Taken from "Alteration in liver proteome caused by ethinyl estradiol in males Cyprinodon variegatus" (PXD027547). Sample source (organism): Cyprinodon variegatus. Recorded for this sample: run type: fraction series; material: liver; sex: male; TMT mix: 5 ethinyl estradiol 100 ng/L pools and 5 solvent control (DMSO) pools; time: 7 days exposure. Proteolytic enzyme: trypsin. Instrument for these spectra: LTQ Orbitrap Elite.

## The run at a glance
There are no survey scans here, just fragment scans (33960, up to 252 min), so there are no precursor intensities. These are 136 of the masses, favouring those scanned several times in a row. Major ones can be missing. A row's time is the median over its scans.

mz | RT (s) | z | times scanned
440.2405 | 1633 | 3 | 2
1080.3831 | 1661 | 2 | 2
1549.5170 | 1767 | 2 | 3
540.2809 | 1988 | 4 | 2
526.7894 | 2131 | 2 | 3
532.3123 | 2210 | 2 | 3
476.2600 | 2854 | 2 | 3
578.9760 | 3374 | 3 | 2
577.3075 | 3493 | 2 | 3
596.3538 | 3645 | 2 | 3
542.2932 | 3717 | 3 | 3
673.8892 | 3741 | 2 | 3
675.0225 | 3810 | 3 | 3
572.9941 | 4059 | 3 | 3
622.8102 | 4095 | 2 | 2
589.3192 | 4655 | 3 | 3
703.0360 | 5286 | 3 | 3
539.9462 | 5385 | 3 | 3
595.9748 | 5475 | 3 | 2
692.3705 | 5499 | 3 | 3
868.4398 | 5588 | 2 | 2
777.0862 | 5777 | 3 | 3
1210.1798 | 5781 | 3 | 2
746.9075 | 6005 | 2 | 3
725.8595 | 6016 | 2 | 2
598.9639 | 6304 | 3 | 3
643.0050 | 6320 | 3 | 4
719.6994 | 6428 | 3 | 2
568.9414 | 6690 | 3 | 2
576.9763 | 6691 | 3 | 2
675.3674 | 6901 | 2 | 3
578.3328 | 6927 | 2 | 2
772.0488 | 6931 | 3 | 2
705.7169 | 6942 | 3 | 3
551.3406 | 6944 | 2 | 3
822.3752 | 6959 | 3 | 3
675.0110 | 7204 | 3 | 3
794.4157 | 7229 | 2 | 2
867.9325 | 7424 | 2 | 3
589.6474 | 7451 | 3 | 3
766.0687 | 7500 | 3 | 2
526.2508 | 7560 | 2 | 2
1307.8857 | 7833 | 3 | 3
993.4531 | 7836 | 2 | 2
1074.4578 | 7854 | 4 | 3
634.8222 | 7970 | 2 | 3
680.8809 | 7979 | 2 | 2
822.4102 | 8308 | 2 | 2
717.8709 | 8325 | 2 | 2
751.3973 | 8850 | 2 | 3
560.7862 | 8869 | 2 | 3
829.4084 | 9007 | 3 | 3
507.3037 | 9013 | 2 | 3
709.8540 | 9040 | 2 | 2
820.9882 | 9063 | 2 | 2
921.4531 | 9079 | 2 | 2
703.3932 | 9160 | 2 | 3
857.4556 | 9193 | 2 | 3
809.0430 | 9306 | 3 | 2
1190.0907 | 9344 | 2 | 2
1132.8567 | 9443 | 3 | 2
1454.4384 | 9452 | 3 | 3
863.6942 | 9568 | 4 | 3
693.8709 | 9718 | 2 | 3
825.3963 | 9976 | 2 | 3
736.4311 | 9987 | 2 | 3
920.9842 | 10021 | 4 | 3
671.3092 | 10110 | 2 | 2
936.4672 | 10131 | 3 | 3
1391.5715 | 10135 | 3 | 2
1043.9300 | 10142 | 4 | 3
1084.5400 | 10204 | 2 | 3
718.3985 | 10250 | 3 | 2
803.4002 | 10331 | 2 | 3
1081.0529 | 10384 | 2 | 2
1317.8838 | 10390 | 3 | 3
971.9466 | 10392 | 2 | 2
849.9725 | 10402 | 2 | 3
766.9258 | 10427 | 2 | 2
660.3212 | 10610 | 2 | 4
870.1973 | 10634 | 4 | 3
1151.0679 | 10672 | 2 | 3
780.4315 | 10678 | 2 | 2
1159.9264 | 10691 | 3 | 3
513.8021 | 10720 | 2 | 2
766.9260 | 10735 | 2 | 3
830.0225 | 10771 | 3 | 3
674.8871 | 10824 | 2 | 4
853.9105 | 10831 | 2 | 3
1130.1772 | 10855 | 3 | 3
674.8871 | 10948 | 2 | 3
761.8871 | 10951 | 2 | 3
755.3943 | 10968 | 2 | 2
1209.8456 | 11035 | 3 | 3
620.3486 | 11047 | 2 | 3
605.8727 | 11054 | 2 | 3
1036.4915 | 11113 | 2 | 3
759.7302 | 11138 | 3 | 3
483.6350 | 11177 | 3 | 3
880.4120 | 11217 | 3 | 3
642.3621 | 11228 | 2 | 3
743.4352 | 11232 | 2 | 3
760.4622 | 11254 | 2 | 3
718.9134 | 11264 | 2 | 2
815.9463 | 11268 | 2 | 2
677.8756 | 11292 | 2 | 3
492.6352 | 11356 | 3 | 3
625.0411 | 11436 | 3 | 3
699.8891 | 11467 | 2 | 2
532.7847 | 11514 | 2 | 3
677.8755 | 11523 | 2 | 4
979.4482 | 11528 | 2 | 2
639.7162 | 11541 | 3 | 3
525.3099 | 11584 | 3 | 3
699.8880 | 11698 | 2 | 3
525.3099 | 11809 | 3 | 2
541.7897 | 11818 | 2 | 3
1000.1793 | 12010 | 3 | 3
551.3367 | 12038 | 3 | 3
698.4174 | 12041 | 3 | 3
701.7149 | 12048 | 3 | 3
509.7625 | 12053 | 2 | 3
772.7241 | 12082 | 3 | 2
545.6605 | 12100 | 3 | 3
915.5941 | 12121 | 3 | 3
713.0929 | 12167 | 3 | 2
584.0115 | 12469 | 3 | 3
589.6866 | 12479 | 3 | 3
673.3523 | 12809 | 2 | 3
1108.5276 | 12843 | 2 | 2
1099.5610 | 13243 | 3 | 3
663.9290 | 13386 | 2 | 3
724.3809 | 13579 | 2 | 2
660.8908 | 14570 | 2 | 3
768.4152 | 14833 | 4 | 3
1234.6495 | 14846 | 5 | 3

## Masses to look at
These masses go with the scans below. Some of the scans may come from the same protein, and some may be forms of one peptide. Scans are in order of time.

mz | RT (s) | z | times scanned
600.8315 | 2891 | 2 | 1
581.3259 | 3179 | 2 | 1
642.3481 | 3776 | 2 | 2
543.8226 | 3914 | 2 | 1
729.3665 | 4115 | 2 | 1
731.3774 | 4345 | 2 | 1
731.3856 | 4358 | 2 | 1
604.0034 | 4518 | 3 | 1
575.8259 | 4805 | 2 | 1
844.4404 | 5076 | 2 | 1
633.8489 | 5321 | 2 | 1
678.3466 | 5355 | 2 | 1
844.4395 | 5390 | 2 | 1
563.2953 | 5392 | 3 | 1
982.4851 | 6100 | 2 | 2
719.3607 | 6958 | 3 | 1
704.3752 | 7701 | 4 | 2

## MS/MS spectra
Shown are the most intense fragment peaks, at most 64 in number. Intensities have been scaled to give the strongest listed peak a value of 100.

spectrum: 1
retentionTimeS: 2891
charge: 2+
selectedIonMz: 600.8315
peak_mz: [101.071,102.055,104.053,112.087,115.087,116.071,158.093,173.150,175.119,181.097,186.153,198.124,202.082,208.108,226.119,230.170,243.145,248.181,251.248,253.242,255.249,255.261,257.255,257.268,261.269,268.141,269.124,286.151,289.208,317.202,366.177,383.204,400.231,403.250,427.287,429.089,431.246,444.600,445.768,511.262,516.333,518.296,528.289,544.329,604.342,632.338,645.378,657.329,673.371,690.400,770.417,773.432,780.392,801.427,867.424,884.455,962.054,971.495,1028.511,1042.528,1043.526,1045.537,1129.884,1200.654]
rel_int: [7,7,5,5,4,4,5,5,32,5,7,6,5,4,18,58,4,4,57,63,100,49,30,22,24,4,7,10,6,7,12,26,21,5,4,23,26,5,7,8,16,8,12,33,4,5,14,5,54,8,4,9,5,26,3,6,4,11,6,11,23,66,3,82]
Annotation: 101.07 = Imm-Q | 102.06 = Imm-E | 112.09 = Imm-R-NH3 | 158.09 = y1-NH3 | 175.12 = y1 | 230.17 = whole tag | 286.15 = y2-NH3 | 289.21 = a1 | 317.20 = b1 | 383.20 = y3-NH3 | 400.23 = y3 | 403.25 = a2 | 431.25 = b2 | 511.26 = y4-NH3 | 516.33 = a3 | 528.29 = y4 | 544.33 = b3 | 645.38 = a4 | 657.33 = y5 | 673.37 = b4 | 770.42 = y6 | 773.43 = a5 | 801.43 = b5 | 867.42 = y7-NH3 | 884.46 = y7 | 1200.65 = p
Proposed peptide: [+229.1629]-SNLEQPQR (0.99)
Source protein: Dihydrolipoamide acetyltransferase component of pyruvate dehydrogenase complex (A0A3Q2FNH4)

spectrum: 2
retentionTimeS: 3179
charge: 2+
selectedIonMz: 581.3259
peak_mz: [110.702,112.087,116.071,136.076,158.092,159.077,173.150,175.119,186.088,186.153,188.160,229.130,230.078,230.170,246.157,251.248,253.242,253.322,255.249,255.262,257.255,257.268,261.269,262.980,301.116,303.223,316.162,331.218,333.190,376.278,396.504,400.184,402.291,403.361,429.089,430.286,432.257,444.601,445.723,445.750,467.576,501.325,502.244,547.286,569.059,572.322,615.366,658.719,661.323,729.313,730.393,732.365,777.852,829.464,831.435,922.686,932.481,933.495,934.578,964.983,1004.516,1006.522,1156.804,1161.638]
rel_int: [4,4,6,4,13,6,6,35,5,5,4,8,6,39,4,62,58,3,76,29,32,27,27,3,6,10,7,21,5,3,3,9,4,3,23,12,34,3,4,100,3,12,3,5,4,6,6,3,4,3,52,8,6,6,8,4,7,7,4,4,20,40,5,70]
Annotation: 112.09 = Imm-R-NH3 | 158.09 = y1-NH3 | 175.12 = y1 | 229.13 = y2-NH3 | 230.17 = whole tag | 246.16 = y2 | 301.12 = internal-AND | 303.22 = a1 | 316.16 = y3-NH3 | 331.22 = b1 | 333.19 = y3 | 400.18 = internal-VAND | 402.29 = a2 | 430.29 = b2 | 432.26 = y4 | 501.33 = b3 | 547.29 = y5 | 572.32 = p-H2O 2+ | 615.37 = b4 | 661.32 = y6 | 730.39 = b5 | 732.37 = y7 | 829.46 = b6 | 831.44 = y8 | 1161.64 = p
Proposed peptide: [+229.1629]-TVANDVSAR (0.99)
Source protein: Fumarylacetoacetate hydrolase domain containing 2A (A0A3Q2FGK7)

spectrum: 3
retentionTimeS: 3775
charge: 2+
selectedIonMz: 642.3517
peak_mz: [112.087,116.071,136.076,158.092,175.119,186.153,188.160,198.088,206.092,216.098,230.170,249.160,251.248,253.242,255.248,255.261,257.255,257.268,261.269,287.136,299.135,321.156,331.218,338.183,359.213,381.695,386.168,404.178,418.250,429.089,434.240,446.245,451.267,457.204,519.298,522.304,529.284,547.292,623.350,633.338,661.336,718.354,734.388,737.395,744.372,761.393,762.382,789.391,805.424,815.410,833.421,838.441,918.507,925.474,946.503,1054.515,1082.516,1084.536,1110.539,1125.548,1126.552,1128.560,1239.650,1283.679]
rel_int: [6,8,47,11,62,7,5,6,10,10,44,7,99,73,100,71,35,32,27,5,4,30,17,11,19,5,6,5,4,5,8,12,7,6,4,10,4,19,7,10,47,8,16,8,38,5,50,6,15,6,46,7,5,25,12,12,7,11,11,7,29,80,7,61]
Annotation: 112.09 = Imm-R-NH3 | 136.08 = Imm-Y | 158.09 = y1-NH3 | 175.12 = y1 | 230.17 = whole tag | 287.14 = internal-NTA | 321.16 = y2-NH3 | 331.22 = a1 | 338.18 = y2 | 359.21 = b1 | 404.18 = internal-STNT | 418.25 = a2 | 434.24 = y3-NH3 | 446.25 = b2 | 451.27 = y3 | 519.30 = a3 | 522.30 = y4 | 529.28 = b3-H2O | 547.29 = b3 | 623.35 = y5 | 633.34 = p-H2O 2+ | 661.34 = b4 | 734.39 = a5 | 737.40 = y6 | 744.37 = b5-H2O | 762.38 = b5 | 805.42 = a6 | 815.41 = b6-H2O | 833.42 = b6 | 838.44 = y7 | 918.51 = a7 | 925.47 = y8 | 946.50 = b7 | 1283.68 = p
Proposed peptide: [+229.1629]-ESTNTALYR (0.90)
Source protein: Multifunctional fusion protein (A0A3Q2EDG7)

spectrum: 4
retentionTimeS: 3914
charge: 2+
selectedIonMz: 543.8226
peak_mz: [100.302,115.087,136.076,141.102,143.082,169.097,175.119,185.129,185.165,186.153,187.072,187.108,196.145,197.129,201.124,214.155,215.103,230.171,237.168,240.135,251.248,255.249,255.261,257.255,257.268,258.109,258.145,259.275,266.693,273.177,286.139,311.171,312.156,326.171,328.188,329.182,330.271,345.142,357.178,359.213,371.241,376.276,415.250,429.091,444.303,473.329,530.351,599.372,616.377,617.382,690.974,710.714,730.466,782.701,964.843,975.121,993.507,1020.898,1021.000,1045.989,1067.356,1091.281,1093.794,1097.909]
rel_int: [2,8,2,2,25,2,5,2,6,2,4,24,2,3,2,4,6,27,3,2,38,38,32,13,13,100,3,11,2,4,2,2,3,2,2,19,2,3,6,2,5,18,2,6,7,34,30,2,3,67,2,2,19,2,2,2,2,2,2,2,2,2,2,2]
Annotation: 115.09 = a2 | 143.08 = b2 | 187.07 = internal-AD | 187.11 = internal-DV-CO | 201.12 = internal-IS | 215.10 = internal-DV | 230.17 = whole tag | 240.14 = internal-ISG-H2O | 258.11 = b3 | 258.15 = internal-ISG | 286.14 = internal-ADV | 328.19 = internal-DVI | 329.18 = a4 | 357.18 = b4 | 376.28 = y1 | 473.33 = y2 | 530.35 = y3 | 599.37 = y4-H2O | 617.38 = y4 | 730.47 = y5
Proposed peptide: AADVISGPK[+229.1629] (0.99)
Source protein: Multifunctional fusion protein (A0A3Q2EDG7)

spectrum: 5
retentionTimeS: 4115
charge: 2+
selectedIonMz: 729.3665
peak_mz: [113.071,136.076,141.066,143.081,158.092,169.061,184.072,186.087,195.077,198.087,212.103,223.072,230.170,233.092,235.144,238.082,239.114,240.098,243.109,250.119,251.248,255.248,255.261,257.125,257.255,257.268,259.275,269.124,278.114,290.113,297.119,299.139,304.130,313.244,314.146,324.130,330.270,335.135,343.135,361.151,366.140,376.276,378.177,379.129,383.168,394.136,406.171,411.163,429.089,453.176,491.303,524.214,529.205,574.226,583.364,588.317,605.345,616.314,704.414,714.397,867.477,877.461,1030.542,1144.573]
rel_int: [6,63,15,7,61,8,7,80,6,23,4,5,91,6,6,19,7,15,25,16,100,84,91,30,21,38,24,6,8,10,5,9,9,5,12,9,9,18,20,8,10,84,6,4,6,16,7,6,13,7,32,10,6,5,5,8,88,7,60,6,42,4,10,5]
Annotation: 136.08 = Imm-Y | 143.08 = internal-AA | 158.09 = a2 | 169.06 = b2-NH3 | 186.09 = b2 | 230.17 = whole tag | 239.11 = b3-H2O | 240.10 = b3-NH3 | 243.11 = internal-AGN | 250.12 = internal-NY-CO | 257.13 = b3 | 278.11 = internal-NY | 297.12 = b4-NH3 | 314.15 = b4 | 335.14 = internal-GNY | 376.28 = y1 | 406.17 = internal-AGNY | 411.16 = b5-NH3 | 491.30 = y2 | 574.23 = b6-NH3 | 588.32 = y3-NH3 | 605.35 = y3 | 704.41 = y4 | 867.48 = y5 | 1030.54 = y6 | 1144.57 = y7
Proposed peptide: NAAGNYYVNDK[+229.1629] (0.99)
Source protein: Multifunctional fusion protein (A0A3Q2EDG7)

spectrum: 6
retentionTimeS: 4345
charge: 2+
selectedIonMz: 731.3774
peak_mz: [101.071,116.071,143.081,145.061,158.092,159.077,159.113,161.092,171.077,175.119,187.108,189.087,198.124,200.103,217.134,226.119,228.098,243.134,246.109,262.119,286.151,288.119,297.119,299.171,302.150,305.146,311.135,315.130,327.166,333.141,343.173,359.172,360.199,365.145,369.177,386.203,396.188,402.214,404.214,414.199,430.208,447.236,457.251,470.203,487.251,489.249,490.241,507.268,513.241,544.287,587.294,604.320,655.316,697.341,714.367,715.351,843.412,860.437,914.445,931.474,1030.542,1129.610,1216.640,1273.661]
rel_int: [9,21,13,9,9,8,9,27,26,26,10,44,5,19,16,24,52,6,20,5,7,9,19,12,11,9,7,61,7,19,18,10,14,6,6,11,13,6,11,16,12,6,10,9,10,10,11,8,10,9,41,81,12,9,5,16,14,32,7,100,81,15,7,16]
Annotation: 101.07 = Imm-Q | 145.06 = internal-GS | 158.09 = y1-NH3 | 159.08 = internal-TG | 159.11 = internal-SV-CO | 161.09 = a2 | 171.08 = b2-H2O | 175.12 = y1 | 187.11 = internal-SV | 189.09 = b2 | 198.12 = internal-QP-CO | 200.10 = internal-AQ | 226.12 = internal-QP | 228.10 = b3-H2O | 246.11 = b3 | 262.12 = internal-FGG | 286.15 = y3-NH3 | 299.17 = internal-VAQ | 302.15 = internal-PFG | 305.15 = a4 | 315.13 = b4-H2O | 333.14 = b4 | 343.17 = y4-NH3 | 359.17 = internal-PFGG | 360.20 = y4 | 414.20 = b5-H2O | 430.21 = internal-QPFG | 490.24 = y5-NH3 | 507.27 = y5 | 587.29 = y6-NH3 | 604.32 = y6 | 715.35 = y7-NH3 | 843.41 = y8-NH3 | 860.44 = y8 | 914.45 = y9-NH3 | 931.47 = y9 | 1030.54 = y10 | 1129.61 = y11 | 1216.64 = y12 | 1273.66 = y13
Proposed peptide: STGSVVAQQPFGGAR (0.99)
Source protein: Multifunctional fusion protein (A0A3Q2EDG7)

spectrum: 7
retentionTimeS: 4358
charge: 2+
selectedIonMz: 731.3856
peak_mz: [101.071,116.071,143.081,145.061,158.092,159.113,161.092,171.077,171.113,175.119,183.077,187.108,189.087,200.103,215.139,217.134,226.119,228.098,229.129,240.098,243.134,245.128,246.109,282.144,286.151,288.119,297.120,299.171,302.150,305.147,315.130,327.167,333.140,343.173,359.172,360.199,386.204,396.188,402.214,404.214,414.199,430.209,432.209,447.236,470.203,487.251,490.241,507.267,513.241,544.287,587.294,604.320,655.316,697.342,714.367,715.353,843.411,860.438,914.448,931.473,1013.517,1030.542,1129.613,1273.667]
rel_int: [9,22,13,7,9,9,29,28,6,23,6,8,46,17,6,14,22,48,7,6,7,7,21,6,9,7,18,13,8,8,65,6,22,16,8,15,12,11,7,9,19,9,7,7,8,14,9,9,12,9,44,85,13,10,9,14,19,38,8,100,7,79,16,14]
Same precursor as scan 6 and at about the same time. Recurring here: scan 6's y4, y5, y6, y8, y9, y10, y11 and y13.
Annotation: 101.07 = Imm-Q | 145.06 = internal-GS | 158.09 = y1-NH3 | 159.11 = internal-SV-CO | 161.09 = a2 | 171.08 = b2-H2O | 171.11 = internal-VA | 175.12 = y1 | 187.11 = internal-SV | 189.09 = b2 | 200.10 = internal-AQ | 217.13 = internal-PF-CO | 226.12 = internal-QP | 228.10 = b3-H2O | 229.13 = y2-NH3 | 245.13 = internal-PF | 246.11 = b3 | 286.15 = y3-NH3 | 299.17 = internal-VAQ | 302.15 = internal-PFG | 305.15 = a4 | 315.13 = b4-H2O | 333.14 = b4 | 343.17 = y4-NH3 | 359.17 = internal-PFGG | 360.20 = y4 | 404.21 = a5 | 414.20 = b5-H2O | 430.21 = internal-QPFG | 432.21 = b5 | 490.24 = y5-NH3 | 507.27 = y5 | 587.29 = y6-NH3 | 604.32 = y6 | 715.35 = y7-NH3 | 843.41 = y8-NH3 | 860.44 = y8 | 914.45 = y9-NH3 | 931.47 = y9 | 1013.52 = y10-NH3 | 1030.54 = y10 | 1129.61 = y11 | 1273.67 = y13
Proposed peptide: STGSVVAQQPFGGAR (0.90)
Source protein: Multifunctional fusion protein (A0A3Q2EDG7)

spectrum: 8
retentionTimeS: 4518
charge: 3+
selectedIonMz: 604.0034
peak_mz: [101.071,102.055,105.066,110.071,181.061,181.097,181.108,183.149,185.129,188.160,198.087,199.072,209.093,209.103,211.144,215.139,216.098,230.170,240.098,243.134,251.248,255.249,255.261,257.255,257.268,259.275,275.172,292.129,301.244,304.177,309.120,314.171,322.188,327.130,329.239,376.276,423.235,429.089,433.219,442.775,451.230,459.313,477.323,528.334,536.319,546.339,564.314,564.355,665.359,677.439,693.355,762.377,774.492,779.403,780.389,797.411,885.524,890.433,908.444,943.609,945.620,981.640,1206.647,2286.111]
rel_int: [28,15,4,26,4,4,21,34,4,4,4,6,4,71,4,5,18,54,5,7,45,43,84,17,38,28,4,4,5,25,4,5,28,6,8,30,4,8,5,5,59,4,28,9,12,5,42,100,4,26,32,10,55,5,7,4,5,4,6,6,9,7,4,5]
Annotation: 101.07 = Imm-Q | 102.06 = Imm-E | 110.07 = Imm-H | 181.11 = a2 | 183.15 = internal-PI-CO | 185.13 = internal-AI | 198.09 = internal-SQ-H2O | 209.10 = b2 | 211.14 = internal-PI | 215.14 = internal-IE-CO | 216.10 = internal-SQ | 230.17 = whole tag | 243.13 = internal-IE | 304.18 = b3-H2O | 314.17 = internal-AIE | 322.19 = b3 | 376.28 = y1 | 423.24 = a4 | 433.22 = b4-H2O | 442.78 = y6-H2O 2+ | 451.23 = b4 | 459.31 = y2-H2O | 477.32 = y2 | 536.32 = a5 | 546.34 = y3-H2O | 564.31 = b5 | 564.36 = y3 | 665.36 = a6 | 677.44 = y4 | 693.36 = b6 | 762.38 = b7-H2O | 774.49 = y5 | 780.39 = b7 | 885.52 = y6-NH3 | 890.43 = b8-H2O | 908.44 = b8
Proposed peptide: HAIELESQQPISTK[+229.1629] (0.99)
Source protein: Multifunctional fusion protein (A0A3Q2EDG7)

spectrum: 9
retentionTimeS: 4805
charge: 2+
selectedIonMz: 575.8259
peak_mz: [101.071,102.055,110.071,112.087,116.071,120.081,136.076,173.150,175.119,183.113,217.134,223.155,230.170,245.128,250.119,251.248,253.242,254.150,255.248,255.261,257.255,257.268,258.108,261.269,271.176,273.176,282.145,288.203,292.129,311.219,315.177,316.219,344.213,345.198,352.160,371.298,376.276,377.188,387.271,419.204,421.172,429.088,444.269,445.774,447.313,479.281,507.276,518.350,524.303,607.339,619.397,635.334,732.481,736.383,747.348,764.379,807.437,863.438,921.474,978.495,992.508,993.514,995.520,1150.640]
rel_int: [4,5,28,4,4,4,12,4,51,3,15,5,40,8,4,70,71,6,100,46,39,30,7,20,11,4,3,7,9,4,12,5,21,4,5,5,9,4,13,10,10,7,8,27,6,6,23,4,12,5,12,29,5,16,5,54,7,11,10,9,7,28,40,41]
Annotation: 101.07 = Imm-Q | 102.06 = Imm-E | 112.09 = Imm-R-NH3 | 136.08 = Imm-Y | 175.12 = y1 | 230.17 = whole tag | 271.18 = y2-NH3 | 288.20 = y2 | 316.22 = a1 | 344.21 = b1 | 387.27 = y3 | 421.17 = internal-YQE | 479.28 = a2 | 507.28 = b2 | 607.34 = a3 | 635.33 = b3 | 736.38 = a4 | 747.35 = b4-NH3 | 764.38 = b4 | 807.44 = y6 | 1150.64 = p
Proposed peptide: [+229.1629]-NYQEVLR (0.98)
Source protein: Multifunctional fusion protein (A0A3Q2EDG7)

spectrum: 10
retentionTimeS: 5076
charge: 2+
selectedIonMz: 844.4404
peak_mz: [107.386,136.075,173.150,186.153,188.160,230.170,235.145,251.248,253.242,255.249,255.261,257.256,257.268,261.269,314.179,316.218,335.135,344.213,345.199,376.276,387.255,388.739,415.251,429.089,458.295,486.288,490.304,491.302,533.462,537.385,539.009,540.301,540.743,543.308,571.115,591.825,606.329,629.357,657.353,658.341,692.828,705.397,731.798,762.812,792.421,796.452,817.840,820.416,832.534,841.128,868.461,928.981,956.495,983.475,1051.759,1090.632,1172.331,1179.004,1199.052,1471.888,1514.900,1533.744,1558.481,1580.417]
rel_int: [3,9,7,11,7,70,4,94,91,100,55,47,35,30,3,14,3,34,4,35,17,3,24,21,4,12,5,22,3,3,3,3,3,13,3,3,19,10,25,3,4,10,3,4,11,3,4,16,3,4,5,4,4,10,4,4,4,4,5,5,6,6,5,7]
Annotation: 136.08 = Imm-Y | 230.17 = whole tag | 316.22 = a1 | 335.14 = internal-GNY | 344.21 = b1 | 376.28 = y1 | 387.26 = a2 | 415.25 = b2 | 458.30 = a3 | 486.29 = b3 | 491.30 = y2 | 543.31 = b4 | 606.33 = y3 | 629.36 = a5 | 657.35 = b5 | 705.40 = y4 | 792.42 = a6 | 820.42 = b6 | 868.46 = y5 | 983.48 = b7
Proposed peptide: [+229.1629]-NAAGNYYVN[+0.9840]DK[+229.1629] (0.99)
Source protein: Multifunctional fusion protein (A0A3Q2EDG7)

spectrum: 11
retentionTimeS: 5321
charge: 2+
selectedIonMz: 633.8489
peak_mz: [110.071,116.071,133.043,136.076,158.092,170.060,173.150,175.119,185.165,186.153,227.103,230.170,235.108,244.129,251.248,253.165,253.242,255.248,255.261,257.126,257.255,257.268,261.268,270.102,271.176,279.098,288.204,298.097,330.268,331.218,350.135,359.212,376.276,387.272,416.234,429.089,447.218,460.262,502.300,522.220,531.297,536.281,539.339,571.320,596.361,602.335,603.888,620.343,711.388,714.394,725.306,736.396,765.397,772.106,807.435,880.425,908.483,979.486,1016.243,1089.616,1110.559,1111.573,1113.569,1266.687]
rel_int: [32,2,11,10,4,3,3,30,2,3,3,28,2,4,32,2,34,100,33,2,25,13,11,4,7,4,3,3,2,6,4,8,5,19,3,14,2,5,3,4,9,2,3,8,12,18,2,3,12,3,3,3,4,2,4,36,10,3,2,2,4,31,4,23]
Annotation: 136.08 = Imm-Y | 158.09 = y1-NH3 | 175.12 = y1 | 230.17 = whole tag | 244.13 = internal-TAA | 271.18 = y2-NH3 | 288.20 = y2 | 331.22 = a1 | 350.14 = internal-AYD | 359.21 = b1 | 387.27 = y3 | 460.26 = b2 | 502.30 = y4 | 531.30 = b3 | 602.34 = b4 | 736.40 = y6 | 765.40 = b5 | 807.44 = y7 | 880.43 = b6 | 908.48 = y8 | 979.49 = b7 | 1266.69 = p
Proposed peptide: [+229.1629]-ETAAYDVIR (0.99)
Source protein: Solute carrier family 13 member 5a (A0A3Q2E0U1)

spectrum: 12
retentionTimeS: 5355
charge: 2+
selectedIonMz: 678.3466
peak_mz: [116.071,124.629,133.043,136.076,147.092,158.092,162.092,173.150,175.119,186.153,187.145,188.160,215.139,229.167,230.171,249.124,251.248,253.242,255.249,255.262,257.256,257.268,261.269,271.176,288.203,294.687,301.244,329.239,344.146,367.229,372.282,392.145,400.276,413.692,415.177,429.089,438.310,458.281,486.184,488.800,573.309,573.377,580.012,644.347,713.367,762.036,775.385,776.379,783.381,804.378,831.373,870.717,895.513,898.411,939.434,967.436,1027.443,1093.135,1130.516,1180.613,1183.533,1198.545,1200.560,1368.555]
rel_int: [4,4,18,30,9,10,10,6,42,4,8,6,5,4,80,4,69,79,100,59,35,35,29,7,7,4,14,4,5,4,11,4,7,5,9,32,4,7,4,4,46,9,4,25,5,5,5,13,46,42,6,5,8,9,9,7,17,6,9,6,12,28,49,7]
Annotation: 133.04 = Imm-C(cam) | 136.08 = Imm-Y | 158.09 = y1-NH3 | 175.12 = y1 | 230.17 = whole tag | 271.18 = y2-NH3 | 288.20 = y2 | 301.24 = a1 | 329.24 = b1 | 458.28 = b2 | 573.31 = b3 | 644.35 = b4 | 776.38 = a5 | 783.38 = y6 | 804.38 = b5 | 898.41 = y7 | 967.44 = b6 | 1027.44 = y8
Proposed peptide: [+229.1629]-VEDAC[+57.0215]YTLR (0.99)
Source protein: Translin-associated factor X (A0A3Q2CBQ9)

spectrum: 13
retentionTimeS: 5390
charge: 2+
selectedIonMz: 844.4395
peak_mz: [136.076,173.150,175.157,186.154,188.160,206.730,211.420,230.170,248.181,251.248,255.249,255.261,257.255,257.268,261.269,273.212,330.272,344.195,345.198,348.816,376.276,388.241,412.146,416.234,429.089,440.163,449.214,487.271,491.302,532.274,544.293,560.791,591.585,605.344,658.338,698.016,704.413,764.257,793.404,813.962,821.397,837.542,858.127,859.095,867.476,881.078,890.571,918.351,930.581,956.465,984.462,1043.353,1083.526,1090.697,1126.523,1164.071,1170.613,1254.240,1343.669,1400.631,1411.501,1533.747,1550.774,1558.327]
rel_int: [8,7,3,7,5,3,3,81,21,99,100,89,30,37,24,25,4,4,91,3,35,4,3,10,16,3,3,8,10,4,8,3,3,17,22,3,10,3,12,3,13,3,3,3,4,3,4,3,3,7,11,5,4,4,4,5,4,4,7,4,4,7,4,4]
Against scan 5, the neutral mass is about 230.15 Da heavier. Recurring here: scan 5's y1, y2, y3, y4 and y5. Shifted by that mass: scan 5's b2 to 416.23, b3 to 487.27, b4 to 544.29.
Annotation: 136.08 = Imm-Y | 230.17 = whole tag | 345.20 = b1 | 376.28 = y1 | 388.24 = a2 | 416.23 = b2 | 487.27 = b3 | 491.30 = y2 | 544.29 = b4 | 605.34 = y3 | 658.34 = b5 | 704.41 = y4 | 793.40 = a6 | 821.40 = b6 | 867.48 = y5 | 956.47 = a7 | 984.46 = b7 | 1083.53 = b8 | 1343.67 = y10
Proposed peptide: [+229.1629]-N[+0.9840]AAGNYYVNDK[+229.1629] (0.99)
Source protein: Multifunctional fusion protein (A0A3Q2EDG7)

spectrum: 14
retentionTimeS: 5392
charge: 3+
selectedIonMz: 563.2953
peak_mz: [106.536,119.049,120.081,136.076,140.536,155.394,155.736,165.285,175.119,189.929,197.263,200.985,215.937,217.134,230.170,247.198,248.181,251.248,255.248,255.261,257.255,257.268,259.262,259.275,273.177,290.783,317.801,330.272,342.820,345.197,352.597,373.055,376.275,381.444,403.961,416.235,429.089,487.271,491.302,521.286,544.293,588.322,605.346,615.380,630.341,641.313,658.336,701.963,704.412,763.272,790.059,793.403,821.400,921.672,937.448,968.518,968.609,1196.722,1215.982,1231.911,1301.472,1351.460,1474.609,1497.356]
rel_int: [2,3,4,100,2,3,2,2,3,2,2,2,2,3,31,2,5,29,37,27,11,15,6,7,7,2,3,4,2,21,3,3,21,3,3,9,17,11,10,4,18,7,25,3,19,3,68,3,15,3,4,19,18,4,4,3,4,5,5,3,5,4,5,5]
Same neutral mass as scan 13, at another charge and at about the same time. Recurring here: that scan's b3, b4, b5, b6, y1, y2, y3 and y4.
Annotation: 136.08 = Imm-Y | 230.17 = whole tag | 345.20 = b1 | 376.28 = y1 | 416.24 = b2 | 487.27 = b3 | 491.30 = y2 | 544.29 = b4 | 588.32 = y3-NH3 | 605.35 = y3 | 630.34 = a5 | 641.31 = b5-NH3 | 658.34 = b5 | 704.41 = y4 | 793.40 = a6 | 821.40 = b6
Proposed peptide: [+229.1629]-N[+0.9840]AAGNYYVNDK[+229.1629] (0.99)
Source protein: Multifunctional fusion protein (A0A3Q2EDG7)

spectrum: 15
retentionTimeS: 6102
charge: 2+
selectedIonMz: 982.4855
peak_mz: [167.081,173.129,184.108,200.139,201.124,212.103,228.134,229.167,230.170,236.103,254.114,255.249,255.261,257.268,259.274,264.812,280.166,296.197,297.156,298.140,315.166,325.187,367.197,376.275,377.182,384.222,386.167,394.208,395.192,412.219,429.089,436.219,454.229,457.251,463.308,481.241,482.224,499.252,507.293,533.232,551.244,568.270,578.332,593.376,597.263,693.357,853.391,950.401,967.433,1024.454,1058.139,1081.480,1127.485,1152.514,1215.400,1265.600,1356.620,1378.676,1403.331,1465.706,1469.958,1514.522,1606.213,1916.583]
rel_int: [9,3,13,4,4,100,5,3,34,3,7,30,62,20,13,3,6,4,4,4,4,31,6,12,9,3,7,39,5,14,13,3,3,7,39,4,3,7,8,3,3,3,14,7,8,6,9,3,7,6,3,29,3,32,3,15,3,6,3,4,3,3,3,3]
Annotation: 230.17 = whole tag | 254.11 = b3-H2O | 297.16 = internal-NLS-H2O | 315.17 = internal-NLS | 325.19 = internal-PNL | 376.28 = y1 | 386.17 = b4 | 412.22 = internal-SPNL | 463.31 = y2 | 481.24 = b5-H2O | 482.22 = b5-NH3 | 499.25 = b5 | 568.27 = b6-H2O | 578.33 = y3 | 693.36 = y4 | 853.39 = y5 | 950.40 = y6-NH3 | 967.43 = y6 | 1024.45 = y7 | 1081.48 = y8 | 1152.51 = y9 | 1265.60 = y10 | 1378.68 = y11 | 1465.71 = y12
Proposed peptide: SSPNLSIIAGGNC[+57.0215]DDSK[+229.1629] (0.99)
Source protein: Multifunctional fusion protein (A0A3Q2EDG7)

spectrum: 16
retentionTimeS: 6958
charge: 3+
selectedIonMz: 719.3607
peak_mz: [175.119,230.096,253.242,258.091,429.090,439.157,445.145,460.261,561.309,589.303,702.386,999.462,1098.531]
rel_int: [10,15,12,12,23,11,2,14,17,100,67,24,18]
Annotation: 175.12 = y1 | 230.10 = internal-PC[+57.0215]-CO | 258.09 = internal-PC[+57.0215] | 439.16 = internal-GDEH | 460.26 = b2 | 561.31 = y4 | 589.30 = b3 | 702.39 = b4 | 999.46 = y8 | 1098.53 = y9
Proposed peptide: [+229.1629]-TEEIPC[+57.0215]VVGDEHVWTR (0.90)
Source protein: Multifunctional fusion protein (A0A3Q2EDG7)

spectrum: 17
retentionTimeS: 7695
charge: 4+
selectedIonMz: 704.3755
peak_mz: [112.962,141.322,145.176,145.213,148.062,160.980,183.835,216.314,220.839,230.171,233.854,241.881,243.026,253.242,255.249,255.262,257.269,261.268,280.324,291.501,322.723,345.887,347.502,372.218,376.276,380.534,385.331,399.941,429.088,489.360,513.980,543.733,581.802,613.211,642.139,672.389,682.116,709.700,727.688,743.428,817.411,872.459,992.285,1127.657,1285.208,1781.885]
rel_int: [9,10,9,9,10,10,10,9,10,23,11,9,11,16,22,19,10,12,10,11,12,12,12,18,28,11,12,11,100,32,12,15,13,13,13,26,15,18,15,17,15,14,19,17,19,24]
Annotation: 230.17 = whole tag | 376.28 = y1 | 489.36 = y2 | 672.39 = b6 | 743.43 = b7
Proposed peptide: [+229.1629]-AAAASAAEAGVPTPSADESEEALLK[+229.1629] (0.60)
Source protein: 26S proteasome non-ATPase regulatory subunit 4 (A0A3Q2G1X5), if the peptide is right

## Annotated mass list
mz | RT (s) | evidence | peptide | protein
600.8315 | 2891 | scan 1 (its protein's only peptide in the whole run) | [+229.1629]-SNLEQPQR | Dihydrolipoamide acetyltransferase component of pyruvate dehydrogenase complex (A0A3Q2FNH4) (rests on one peptide)
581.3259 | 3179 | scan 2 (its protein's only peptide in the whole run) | [+229.1629]-TVANDVSAR | Fumarylacetoacetate hydrolase domain containing 2A (A0A3Q2FGK7) (rests on one peptide)
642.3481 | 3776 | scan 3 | [+229.1629]-ESTNTALYR | Multifunctional fusion protein (A0A3Q2EDG7)
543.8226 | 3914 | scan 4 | AADVISGPK[+229.1629] | Multifunctional fusion protein (A0A3Q2EDG7)
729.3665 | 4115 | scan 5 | NAAGNYYVNDK[+229.1629] | Multifunctional fusion protein (A0A3Q2EDG7)
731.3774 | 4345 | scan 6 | STGSVVAQQPFGGAR | Multifunctional fusion protein (A0A3Q2EDG7)
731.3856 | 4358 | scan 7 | STGSVVAQQPFGGAR | Multifunctional fusion protein (A0A3Q2EDG7)
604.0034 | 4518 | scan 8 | HAIELESQQPISTK[+229.1629] | Multifunctional fusion protein (A0A3Q2EDG7)
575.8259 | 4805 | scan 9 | [+229.1629]-NYQEVLR | Multifunctional fusion protein (A0A3Q2EDG7)
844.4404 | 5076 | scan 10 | [+229.1629]-NAAGNYYVN[+0.9840]DK[+229.1629] | Multifunctional fusion protein (A0A3Q2EDG7)
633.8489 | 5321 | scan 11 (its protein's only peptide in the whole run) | [+229.1629]-ETAAYDVIR | Solute carrier family 13 member 5a (A0A3Q2E0U1) (rests on one peptide)
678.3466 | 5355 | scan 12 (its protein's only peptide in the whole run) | [+229.1629]-VEDAC[+57.0215]YTLR | Translin-associated factor X (A0A3Q2CBQ9) (rests on one peptide)
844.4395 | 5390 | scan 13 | [+229.1629]-N[+0.9840]AAGNYYVNDK[+229.1629] | Multifunctional fusion protein (A0A3Q2EDG7)
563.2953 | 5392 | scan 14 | [+229.1629]-N[+0.9840]AAGNYYVNDK[+229.1629] | Multifunctional fusion protein (A0A3Q2EDG7)
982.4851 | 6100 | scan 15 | SSPNLSIIAGGNC[+57.0215]DDSK[+229.1629] | Multifunctional fusion protein (A0A3Q2EDG7)
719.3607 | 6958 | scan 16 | [+229.1629]-TEEIPC[+57.0215]VVGDEHVWTR | Multifunctional fusion protein (A0A3Q2EDG7)
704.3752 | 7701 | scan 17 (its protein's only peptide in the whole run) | [+229.1629]-AAAASAAEAGVPTPSADESEEALLK[+229.1629] (uncertain) | 26S proteasome non-ATPase regulatory subunit 4 (A0A3Q2G1X5), if the peptide is right (rests on one peptide)

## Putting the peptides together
- Scans 3, 4, 5, 6, 7, 8, 9, 10, 13, 14, 15 and 16: 8 peptides of Multifunctional fusion protein (A0A3Q2EDG7). These scans cover residues 54-69, 124-132, 169-191, 402-418, 455-461 and 492-517 of its 556 residues.